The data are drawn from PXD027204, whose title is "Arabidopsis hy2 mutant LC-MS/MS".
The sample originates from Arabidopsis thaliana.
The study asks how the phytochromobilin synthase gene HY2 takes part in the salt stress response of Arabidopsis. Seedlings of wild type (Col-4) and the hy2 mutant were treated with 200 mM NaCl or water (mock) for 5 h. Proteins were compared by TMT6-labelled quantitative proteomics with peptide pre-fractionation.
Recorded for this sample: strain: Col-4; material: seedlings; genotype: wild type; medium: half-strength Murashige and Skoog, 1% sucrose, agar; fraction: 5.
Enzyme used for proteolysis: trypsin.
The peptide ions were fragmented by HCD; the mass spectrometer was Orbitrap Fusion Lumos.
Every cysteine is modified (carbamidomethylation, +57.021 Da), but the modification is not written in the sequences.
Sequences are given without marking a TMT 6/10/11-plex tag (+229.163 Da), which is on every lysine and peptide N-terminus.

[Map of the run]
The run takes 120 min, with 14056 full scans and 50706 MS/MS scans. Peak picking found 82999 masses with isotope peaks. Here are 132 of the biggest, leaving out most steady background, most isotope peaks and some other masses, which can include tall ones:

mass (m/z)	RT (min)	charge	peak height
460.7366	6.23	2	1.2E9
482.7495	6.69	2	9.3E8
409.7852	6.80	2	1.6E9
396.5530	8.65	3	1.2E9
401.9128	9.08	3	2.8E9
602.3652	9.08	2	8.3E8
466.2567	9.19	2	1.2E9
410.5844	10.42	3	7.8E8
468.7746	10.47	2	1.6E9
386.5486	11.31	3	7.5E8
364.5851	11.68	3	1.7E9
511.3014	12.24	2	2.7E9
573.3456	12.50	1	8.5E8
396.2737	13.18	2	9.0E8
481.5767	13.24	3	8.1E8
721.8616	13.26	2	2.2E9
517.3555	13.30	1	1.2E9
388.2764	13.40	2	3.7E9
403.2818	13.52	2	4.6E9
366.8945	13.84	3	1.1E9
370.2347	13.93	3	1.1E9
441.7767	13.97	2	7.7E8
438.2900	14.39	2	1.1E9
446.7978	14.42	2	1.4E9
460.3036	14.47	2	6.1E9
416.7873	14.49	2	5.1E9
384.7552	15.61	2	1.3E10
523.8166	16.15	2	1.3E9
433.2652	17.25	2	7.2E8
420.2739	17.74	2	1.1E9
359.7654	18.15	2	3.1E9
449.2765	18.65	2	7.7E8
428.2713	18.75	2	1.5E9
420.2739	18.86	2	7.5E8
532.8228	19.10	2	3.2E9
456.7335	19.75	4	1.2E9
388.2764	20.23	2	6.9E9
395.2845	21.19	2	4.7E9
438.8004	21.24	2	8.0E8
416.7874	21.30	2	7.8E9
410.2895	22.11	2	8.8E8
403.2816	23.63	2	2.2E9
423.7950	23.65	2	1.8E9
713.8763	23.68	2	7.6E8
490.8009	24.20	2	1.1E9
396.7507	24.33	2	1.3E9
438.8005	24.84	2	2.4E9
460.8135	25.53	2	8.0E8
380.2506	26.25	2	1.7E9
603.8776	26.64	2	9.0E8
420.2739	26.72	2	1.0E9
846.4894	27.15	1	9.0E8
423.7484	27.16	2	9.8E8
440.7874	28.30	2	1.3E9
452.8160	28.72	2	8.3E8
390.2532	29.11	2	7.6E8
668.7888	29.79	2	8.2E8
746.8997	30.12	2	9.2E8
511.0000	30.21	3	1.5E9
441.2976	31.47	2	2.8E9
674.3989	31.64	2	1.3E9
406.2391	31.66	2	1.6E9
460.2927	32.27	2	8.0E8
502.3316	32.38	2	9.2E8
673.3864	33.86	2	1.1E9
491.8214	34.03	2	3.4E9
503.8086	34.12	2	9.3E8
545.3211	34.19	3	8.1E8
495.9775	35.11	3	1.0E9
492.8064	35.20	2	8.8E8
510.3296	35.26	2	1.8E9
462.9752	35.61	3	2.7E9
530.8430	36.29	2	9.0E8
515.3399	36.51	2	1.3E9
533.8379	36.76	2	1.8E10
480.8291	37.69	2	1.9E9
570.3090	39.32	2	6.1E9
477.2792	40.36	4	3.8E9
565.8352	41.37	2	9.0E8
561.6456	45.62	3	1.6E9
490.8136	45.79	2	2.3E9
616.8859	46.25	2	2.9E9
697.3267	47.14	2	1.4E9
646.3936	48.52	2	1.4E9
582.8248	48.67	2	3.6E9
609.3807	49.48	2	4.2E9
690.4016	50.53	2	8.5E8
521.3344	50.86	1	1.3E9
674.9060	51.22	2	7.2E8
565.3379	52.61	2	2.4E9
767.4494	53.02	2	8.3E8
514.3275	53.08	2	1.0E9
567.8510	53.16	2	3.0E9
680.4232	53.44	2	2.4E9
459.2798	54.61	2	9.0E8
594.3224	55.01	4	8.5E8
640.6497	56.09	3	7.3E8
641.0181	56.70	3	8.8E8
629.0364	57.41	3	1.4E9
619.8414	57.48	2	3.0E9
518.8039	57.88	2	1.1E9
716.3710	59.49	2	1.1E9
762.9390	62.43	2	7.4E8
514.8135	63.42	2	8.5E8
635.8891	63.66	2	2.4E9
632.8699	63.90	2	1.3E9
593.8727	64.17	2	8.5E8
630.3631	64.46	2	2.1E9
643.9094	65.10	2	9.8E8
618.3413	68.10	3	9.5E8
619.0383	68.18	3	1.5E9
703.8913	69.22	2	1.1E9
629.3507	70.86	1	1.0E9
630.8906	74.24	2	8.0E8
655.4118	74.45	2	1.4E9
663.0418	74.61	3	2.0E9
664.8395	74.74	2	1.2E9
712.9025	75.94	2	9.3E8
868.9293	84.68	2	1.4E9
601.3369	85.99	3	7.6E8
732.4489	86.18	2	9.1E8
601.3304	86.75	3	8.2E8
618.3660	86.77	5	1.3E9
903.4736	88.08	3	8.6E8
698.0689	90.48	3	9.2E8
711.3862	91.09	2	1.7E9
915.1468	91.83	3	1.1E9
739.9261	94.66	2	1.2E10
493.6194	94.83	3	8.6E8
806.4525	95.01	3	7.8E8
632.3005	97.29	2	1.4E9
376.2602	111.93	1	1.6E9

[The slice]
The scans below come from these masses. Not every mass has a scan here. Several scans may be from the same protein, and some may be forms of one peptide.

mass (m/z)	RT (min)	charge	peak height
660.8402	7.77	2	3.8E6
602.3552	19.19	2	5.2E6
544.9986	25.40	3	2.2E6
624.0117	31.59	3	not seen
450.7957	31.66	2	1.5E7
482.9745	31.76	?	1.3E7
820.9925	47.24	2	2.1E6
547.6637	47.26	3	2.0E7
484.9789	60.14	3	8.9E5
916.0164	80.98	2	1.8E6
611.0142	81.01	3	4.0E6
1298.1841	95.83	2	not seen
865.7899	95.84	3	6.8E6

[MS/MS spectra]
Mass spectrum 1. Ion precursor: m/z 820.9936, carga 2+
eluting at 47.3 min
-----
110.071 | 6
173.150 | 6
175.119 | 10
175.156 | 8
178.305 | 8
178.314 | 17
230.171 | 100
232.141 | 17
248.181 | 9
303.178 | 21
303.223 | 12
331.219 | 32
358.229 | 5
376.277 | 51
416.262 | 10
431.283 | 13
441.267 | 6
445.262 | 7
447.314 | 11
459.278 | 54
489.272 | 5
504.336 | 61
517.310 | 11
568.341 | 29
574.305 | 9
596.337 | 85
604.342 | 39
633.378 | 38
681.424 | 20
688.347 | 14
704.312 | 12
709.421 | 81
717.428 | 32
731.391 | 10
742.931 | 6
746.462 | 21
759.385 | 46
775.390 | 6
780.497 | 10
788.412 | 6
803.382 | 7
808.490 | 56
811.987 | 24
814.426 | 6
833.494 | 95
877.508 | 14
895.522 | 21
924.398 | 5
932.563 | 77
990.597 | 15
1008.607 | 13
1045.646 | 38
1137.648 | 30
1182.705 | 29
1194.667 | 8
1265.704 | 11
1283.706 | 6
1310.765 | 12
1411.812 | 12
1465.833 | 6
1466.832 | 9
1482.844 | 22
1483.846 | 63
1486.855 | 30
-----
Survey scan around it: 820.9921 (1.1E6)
Proposed sequence: TQHLVSLEGAK - high, 99%
From: At5g19440 (At5g19440, Q29Q34)
Fragment assignments: 110.071 [Imm-H], 230.171 [intact tag], 303.223 [a1], 331.219 [b1], 376.277 [y1], 431.283 [a2], 441.267 [b2-H2O], 447.314 [y2], 459.278 [b2], 504.336 [y3], 568.341 [a3], 596.337 [b3], 633.378 [y4], 681.424 [a4], 709.421 [b4], 746.462 [y5], 780.497 [a5], 808.490 [b5], 811.987 [p-H2O++], 833.494 [y6], 877.508 [b6-H2O], 895.522 [b6], 932.563 [y7], 990.597 [b7-H2O], 1008.607 [b7], 1045.646 [y8], 1137.648 [b8], 1182.705 [y9], 1194.667 [b9], 1265.704 [b10], 1310.765 [y10]

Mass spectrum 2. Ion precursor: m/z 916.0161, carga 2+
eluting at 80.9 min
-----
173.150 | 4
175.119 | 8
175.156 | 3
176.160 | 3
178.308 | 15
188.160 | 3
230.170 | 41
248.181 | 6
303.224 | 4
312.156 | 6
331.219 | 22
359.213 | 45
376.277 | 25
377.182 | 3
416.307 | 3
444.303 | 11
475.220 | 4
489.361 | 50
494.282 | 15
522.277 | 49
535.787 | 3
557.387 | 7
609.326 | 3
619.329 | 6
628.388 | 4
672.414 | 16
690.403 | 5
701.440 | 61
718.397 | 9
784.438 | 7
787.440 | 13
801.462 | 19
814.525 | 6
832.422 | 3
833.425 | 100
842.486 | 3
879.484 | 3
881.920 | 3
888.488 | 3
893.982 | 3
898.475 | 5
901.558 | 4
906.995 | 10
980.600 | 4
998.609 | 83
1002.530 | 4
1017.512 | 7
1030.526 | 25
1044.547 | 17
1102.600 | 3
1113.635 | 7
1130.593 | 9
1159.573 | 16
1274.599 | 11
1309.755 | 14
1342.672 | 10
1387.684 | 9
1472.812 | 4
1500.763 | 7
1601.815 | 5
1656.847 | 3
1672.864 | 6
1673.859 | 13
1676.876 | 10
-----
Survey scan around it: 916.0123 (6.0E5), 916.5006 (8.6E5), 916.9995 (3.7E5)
Proposed sequence: EYPVDPSLPDIK - high, 99%
From: Zinc finger CCCH domain-containing protein 30 (At2g41900, P93755)
Fragment assignments: 230.170 [intact tag], 312.156 [internal-PVD], 331.219 [a1], 359.213 [b1], 376.277 [y1], 475.220 [internal-YPVD], 489.361 [y2], 494.282 [a2], 522.277 [b2], 609.326 [internal-PVDPSL], 619.329 [b3], 690.403 [a4], 701.440 [y4], 718.397 [b4], 814.525 [y5], 833.425 [b5], 901.558 [y6], 980.600 [y7-H2O], 998.609 [y7], 1017.512 [b7], 1102.600 [a8], 1113.635 [y8], 1130.593 [b8], 1309.755 [y10], 1342.672 [b10], 1472.812 [y11]

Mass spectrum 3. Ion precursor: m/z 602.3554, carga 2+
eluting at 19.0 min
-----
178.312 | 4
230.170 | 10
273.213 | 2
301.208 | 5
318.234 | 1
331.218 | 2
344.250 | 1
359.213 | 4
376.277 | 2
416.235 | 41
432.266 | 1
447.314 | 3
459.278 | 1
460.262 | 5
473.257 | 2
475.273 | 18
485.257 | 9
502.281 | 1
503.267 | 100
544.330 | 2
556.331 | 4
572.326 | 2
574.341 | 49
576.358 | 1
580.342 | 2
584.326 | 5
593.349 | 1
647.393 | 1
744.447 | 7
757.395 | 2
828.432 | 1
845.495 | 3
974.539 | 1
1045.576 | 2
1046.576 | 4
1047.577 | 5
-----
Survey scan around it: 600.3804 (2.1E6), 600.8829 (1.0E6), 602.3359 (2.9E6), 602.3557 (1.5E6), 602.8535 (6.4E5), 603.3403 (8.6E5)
Proposed sequence: ETPAEAK - fairly high, 90%
From: Zinc finger CCCH domain-containing protein 30 (At2g41900, P93755)
Fragment assignments: 230.170 [intact tag], 331.218 [a1], 359.213 [b1], 376.277 [y1], 432.266 [a2], 447.314 [y2], 460.262 [b2], 576.358 [y3], 593.349 [p-H2O++], 647.393 [y4], 744.447 [y5], 757.395 [b5], 828.432 [b6], 845.495 [y6]

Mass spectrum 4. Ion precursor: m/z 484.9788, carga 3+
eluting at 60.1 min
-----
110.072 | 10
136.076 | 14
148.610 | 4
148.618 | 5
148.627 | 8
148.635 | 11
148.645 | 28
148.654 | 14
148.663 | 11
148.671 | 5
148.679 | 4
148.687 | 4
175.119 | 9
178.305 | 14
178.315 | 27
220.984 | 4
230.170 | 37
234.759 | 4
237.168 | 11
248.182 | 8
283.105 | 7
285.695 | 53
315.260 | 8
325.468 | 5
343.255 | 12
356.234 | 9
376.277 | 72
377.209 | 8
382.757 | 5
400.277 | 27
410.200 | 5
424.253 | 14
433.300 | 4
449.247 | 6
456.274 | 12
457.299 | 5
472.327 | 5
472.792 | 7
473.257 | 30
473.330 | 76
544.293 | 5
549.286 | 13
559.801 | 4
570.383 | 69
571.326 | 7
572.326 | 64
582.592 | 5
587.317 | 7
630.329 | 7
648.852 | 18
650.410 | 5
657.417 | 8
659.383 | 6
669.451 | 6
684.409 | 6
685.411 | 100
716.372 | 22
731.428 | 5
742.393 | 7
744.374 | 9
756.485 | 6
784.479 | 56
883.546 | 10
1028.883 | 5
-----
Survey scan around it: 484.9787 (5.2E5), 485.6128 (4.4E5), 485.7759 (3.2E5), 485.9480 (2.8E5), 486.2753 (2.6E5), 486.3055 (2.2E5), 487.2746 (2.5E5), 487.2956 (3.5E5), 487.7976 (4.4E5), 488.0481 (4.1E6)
Proposed sequence: AGDVIVVPPK - high, 99%
From: Zinc finger CCCH domain-containing protein 30 (At2g41900, P93755)
Fragment assignments: 230.170 [intact tag], 237.168 [y2++], 285.695 [y3++], 376.277 [y1], 473.257 [b3], 473.330 [y2], 570.383 [y3], 572.326 [b4], 657.417 [a5], 669.451 [y4], 685.411 [b5], 756.485 [a6], 784.479 [b6], 883.546 [b7]

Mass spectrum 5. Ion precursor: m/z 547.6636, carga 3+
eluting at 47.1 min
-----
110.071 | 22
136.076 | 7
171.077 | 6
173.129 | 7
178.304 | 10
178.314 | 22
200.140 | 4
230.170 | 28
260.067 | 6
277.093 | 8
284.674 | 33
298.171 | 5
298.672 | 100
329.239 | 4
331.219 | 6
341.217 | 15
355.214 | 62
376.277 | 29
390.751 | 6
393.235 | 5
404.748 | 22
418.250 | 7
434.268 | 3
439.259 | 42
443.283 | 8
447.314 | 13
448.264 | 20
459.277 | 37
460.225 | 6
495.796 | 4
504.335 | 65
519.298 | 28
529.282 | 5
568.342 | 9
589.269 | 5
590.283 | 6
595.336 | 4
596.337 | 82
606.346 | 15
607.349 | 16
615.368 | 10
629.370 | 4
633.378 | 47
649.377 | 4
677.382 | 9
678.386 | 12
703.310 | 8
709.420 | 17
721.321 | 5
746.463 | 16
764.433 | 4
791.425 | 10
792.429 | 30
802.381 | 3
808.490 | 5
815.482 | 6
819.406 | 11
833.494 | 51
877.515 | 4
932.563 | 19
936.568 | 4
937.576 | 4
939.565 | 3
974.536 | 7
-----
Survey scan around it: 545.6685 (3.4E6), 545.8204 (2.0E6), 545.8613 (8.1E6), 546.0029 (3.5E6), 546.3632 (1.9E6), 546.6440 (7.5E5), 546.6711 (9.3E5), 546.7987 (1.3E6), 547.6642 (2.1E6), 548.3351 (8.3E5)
Same neutral mass as scan 1, at another charge and at about the same time. Recurring here: scan 1's b5, y1, y2, y3, y4, y5, y6 and y7.
Proposed sequence: TQHLVSLEGAK - high, 99%
From: At5g19440 (At5g19440, Q29Q34)
Fragment assignments: 110.071 [Imm-H], 230.170 [intact tag], 298.672 [b3++], 331.219 [b1], 355.214 [b4++], 376.277 [y1], 404.748 [b5++], 439.259 [b6-H2O++], 447.314 [y2], 448.264 [b6++], 459.277 [b2], 504.335 [y3], 568.342 [a3], 596.337 [b3], 615.368 [y4-H2O], 633.378 [y4], 709.420 [b4], 746.463 [y5], 808.490 [b5], 815.482 [y6-H2O], 833.494 [y6], 877.515 [b6-H2O], 932.563 [y7]

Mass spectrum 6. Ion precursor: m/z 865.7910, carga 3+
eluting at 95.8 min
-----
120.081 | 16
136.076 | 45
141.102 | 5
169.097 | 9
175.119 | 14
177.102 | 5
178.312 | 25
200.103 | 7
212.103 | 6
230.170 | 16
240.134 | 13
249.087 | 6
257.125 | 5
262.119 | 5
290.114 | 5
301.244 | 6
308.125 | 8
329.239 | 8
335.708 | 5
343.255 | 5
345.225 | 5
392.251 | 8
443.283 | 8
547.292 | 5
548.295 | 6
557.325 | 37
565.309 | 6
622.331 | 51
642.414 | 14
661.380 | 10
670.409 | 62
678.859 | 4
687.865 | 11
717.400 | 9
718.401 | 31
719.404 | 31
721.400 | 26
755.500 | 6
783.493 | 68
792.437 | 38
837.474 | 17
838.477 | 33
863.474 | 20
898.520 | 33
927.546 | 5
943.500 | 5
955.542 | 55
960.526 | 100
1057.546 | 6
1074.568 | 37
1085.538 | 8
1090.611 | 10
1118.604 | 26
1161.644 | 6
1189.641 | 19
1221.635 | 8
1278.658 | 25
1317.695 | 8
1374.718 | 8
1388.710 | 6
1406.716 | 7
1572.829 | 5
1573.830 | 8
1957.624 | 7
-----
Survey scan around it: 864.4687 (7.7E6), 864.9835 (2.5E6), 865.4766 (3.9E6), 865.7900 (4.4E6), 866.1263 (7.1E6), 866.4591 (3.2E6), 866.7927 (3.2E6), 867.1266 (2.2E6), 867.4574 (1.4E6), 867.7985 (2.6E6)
Proposed sequence: VNNLLN(+0.98)GYAQGFNPAAVGGYGLR - high, 99%
From: RRM domain-containing protein (C24_LOCUS11950, A0A5S9XA36)
Fragment assignments: 120.081 [Imm-F], 136.076 [Imm-Y], 141.102 [internal-PA-CO], 169.097 [internal-PA], 175.119 [y1], 200.103 [internal-AQ], 212.103 [internal-NP], 230.170 [intact tag], 240.134 [internal-PAA], 257.125 [internal-AQG], 262.119 [internal-FN], 301.244 [a1], 329.239 [b1], 345.225 [y3], 443.283 [b2], 557.325 [b3], 565.309 [y5], 622.331 [y6], 642.414 [a4], 670.409 [b4], 721.400 [y7], 755.500 [a5], 783.493 [b5], 792.437 [y8], 863.474 [y9], 898.520 [b6], 927.546 [a7], 943.500 [y10-NH3], 955.542 [b7], 960.526 [y10], 1057.546 [y11-NH3], 1074.568 [y11], 1090.611 [a8], 1118.604 [b8], 1161.644 [a9], 1189.641 [b9], 1221.635 [y12], 1278.658 [y13], 1317.695 [b10], 1374.718 [b11], 1406.716 [y14]

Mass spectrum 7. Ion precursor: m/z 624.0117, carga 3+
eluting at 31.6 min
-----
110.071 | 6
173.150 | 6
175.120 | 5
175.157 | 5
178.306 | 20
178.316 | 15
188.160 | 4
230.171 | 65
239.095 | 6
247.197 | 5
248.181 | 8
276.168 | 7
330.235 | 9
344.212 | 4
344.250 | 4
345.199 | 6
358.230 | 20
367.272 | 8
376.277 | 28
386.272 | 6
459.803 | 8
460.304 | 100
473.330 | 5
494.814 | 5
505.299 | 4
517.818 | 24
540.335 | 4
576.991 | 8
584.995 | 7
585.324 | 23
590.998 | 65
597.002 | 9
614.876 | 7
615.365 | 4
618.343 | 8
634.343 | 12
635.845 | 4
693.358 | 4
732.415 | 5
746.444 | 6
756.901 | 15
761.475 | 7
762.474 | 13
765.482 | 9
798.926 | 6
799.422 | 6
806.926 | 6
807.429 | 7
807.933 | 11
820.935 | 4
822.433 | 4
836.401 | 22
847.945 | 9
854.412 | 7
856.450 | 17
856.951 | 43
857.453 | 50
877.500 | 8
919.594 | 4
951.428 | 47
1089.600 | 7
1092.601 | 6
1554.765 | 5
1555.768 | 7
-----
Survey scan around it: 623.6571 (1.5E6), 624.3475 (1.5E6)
Proposed sequence: no peptide assigned

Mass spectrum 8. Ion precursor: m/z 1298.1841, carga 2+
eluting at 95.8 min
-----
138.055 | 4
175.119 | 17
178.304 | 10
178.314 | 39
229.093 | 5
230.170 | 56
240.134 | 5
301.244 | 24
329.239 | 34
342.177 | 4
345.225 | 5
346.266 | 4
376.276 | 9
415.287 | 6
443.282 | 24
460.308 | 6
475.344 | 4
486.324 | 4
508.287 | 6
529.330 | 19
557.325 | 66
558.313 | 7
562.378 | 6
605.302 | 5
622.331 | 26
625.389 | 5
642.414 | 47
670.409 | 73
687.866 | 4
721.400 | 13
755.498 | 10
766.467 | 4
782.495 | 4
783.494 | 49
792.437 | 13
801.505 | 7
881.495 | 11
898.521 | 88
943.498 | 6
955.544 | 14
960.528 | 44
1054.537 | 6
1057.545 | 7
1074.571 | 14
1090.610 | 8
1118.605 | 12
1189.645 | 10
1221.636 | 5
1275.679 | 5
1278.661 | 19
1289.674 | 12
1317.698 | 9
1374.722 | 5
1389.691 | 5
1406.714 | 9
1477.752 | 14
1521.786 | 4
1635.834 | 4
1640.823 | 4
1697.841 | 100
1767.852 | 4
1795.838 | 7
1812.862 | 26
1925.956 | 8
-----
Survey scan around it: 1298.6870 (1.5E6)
The same neutral mass as scan 6, in a different charge state and at about the same time. Shared peaks include that scan's y6, y7, y8, y10, y11, y12, y13 and y14.
Proposed sequence: VNNLLN(+0.98)GYAQGFNPAAVGGYGLR - high, 99%
From: RRM domain-containing protein (C24_LOCUS11950, A0A5S9XA36)
Fragment assignments: 175.119 [y1], 229.093 [internal-NN], 230.170 [intact tag], 240.134 [internal-PAA], 301.244 [a1], 329.239 [b1], 342.177 [internal-NNL], 345.225 [y3], 415.287 [a2], 443.282 [b2], 508.287 [y4], 529.330 [a3], 557.325 [b3], 605.302 [y6-NH3], 622.331 [y6], 642.414 [a4], 670.409 [b4], 721.400 [y7], 755.498 [a5], 766.467 [b5-NH3], 783.494 [b5], 792.437 [y8], 881.495 [b6-NH3], 898.521 [b6], 943.498 [y10-NH3], 955.544 [b7], 960.528 [y10], 1057.545 [y11-NH3], 1074.571 [y11], 1090.610 [a8], 1118.605 [b8], 1189.645 [b9], 1221.636 [y12], 1278.661 [y13], 1289.674 [p-NH3++], 1317.698 [b10], 1374.722 [b11], 1389.691 [y14-NH3], 1406.714 [y14], 1477.752 [y15], 1521.786 [b12], 1635.834 [b13], 1640.823 [y16], 1697.841 [y17], 1795.838 [y18-NH3], 1812.862 [y18], 1925.956 [y19]

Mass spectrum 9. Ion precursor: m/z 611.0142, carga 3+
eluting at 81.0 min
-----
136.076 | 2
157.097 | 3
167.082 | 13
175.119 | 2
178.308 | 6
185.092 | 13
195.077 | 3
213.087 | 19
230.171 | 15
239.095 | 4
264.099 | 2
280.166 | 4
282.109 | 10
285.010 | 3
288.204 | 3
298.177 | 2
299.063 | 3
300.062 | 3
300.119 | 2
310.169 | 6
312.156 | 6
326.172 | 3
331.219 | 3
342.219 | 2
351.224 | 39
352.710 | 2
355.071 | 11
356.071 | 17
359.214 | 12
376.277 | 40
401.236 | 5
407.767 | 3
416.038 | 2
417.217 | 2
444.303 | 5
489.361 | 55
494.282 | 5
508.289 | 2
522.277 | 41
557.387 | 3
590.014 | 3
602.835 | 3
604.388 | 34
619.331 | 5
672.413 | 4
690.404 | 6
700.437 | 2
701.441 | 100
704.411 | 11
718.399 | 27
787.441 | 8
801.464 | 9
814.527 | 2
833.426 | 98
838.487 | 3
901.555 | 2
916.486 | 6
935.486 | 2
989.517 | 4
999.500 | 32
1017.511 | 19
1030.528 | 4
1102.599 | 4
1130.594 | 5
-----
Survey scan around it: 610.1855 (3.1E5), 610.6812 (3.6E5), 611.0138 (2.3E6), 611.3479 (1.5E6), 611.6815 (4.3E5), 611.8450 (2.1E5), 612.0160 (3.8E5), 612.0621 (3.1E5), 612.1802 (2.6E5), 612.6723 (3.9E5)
Same neutral mass as scan 2, in a different charge state and at about the same time. Recurring here: that scan's b5, b7, b8, y1, y2, y4, y5 and y6.
Proposed sequence: EYPVDPSLPDIK - high, 99%
From: Zinc finger CCCH domain-containing protein 30 (At2g41900, P93755)
Fragment assignments: 136.076 [Imm-Y], 157.097 [internal-PS-CO], 167.082 [internal-PS-H2O], 185.092 [internal-PS], 213.087 [internal-DP], 230.171 [intact tag], 280.166 [internal-PSL-H2O], 282.109 [internal-DPS-H2O], 298.177 [internal-PSL], 300.119 [internal-DPS], 312.156 [internal-PVD], 326.172 [internal-LPD], 331.219 [a1], 342.219 [y4-H2O++], 351.224 [y4++], 359.214 [b1], 376.277 [y1], 407.767 [y5++], 489.361 [y2], 494.282 [a2], 522.277 [b2], 604.388 [y3], 619.331 [b3], 690.404 [a4], 701.441 [y4], 718.399 [b4], 814.527 [y5], 833.426 [b5], 901.555 [y6], 989.517 [a7], 999.500 [b7-H2O], 1017.511 [b7], 1102.599 [a8], 1130.594 [b8]

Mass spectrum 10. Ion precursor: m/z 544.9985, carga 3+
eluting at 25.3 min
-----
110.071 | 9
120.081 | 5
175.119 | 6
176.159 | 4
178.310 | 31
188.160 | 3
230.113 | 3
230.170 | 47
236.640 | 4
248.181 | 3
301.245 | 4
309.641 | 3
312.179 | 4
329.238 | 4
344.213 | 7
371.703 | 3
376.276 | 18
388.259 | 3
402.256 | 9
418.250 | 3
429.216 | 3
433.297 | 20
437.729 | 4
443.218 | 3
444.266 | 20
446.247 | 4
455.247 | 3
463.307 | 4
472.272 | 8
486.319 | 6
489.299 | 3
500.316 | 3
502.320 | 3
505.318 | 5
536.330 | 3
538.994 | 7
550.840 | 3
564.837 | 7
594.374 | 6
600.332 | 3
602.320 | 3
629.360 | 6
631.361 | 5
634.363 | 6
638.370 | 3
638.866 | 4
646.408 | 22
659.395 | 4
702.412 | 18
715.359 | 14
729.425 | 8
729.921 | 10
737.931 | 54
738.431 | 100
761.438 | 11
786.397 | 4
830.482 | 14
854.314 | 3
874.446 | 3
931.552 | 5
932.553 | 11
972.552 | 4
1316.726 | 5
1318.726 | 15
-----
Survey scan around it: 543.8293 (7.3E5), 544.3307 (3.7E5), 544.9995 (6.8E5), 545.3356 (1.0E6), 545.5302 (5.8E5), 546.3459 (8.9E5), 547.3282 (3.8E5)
Proposed sequence: SEKVEPEK - very low, 25%
From: Probable WRKY transcription factor 32 (WRKY32, P59583), if the peptide is right
Fragment assignments: 230.170 [intact tag], 376.276 [y1], 402.256 [b3++], 418.250 [a2], 446.247 [b2], 505.318 [y2], 538.994 [p-H2O+++], 564.837 [b6++], 594.374 [y6++], 629.360 [b7++], 830.482 [y5]

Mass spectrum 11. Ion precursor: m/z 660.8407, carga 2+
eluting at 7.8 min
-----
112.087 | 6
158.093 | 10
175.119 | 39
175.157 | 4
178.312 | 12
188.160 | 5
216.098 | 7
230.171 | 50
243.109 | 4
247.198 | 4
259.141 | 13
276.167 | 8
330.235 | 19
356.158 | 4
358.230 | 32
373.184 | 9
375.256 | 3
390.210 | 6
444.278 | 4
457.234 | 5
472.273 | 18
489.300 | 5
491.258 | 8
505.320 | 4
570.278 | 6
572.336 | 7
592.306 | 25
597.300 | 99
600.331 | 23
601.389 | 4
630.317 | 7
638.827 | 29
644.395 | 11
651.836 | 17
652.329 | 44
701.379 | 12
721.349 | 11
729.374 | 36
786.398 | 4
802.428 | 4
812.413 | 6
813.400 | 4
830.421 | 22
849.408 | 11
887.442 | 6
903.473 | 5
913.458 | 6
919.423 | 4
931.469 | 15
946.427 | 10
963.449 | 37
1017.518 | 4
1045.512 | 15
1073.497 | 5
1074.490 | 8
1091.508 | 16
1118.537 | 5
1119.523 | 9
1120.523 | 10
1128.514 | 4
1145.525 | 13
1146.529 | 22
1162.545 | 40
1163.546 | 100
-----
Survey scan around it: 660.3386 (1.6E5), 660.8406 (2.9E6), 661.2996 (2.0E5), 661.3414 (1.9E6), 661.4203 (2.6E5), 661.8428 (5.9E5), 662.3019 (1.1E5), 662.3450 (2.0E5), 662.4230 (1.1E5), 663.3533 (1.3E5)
Proposed sequence: QNQETTNTR - high, 99%
From: Probable purine permease 18 (PUP18, Q9C508)
Fragment assignments: 112.087 [Imm-R-NH3], 158.093 [y1-NH3], 175.119 [y1], 216.098 [internal-TN], 230.171 [intact tag], 243.109 [internal-NQ], 259.141 [y2-NH3], 276.167 [y2], 330.235 [a1], 358.230 [b1], 373.184 [y3-NH3], 390.210 [y3], 444.278 [a2], 472.273 [b2], 491.258 [y4], 572.336 [a3], 592.306 [y5], 600.331 [b3], 651.836 [p-H2O++], 652.329 [p-NH3++], 701.379 [a4], 721.349 [y6], 729.374 [b4], 802.428 [a5], 812.413 [b5-H2O], 813.400 [b5-NH3], 830.421 [b5], 849.408 [y7], 903.473 [a6], 913.458 [b6-H2O], 931.469 [b6], 946.427 [y8-NH3], 963.449 [y8], 1017.518 [a7], 1045.512 [b7]

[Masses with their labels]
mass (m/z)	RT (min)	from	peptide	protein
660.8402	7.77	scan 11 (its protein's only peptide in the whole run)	QNQETTNTR	PUP18 (rests on one peptide)
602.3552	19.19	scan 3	ETPAEAK	At2g41900
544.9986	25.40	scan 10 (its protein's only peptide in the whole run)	SEKVEPEK (only a guess)	WRKY32, if the peptide is right (rests on one peptide)
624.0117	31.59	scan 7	unlabelled	-
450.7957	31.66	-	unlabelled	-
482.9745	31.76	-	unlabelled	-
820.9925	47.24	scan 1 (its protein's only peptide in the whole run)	TQHLVSLEGAK	At5g19440 (Q29Q34) (rests on one peptide)
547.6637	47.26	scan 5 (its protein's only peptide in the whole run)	TQHLVSLEGAK	At5g19440 (Q29Q34) (rests on one peptide)
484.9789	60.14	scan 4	AGDVIVVPPK	At2g41900
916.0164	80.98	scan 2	EYPVDPSLPDIK	At2g41900
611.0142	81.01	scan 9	EYPVDPSLPDIK	At2g41900
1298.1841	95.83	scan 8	VNNLLN(+0.98)GYAQGFNPAAVGGYGLR	RRM domain-containing protein (A0A5S9XA36)
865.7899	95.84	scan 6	VNNLLN(+0.98)GYAQGFNPAAVGGYGLR	RRM domain-containing protein (A0A5S9XA36)

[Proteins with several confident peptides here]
- Scans 2, 3, 4 and 9: 3 peptides of Zinc finger CCCH domain-containing protein 30 (At2g41900, P93755). These scans cover residues 165-174, 242-253 and 665-671 of its 716 residues.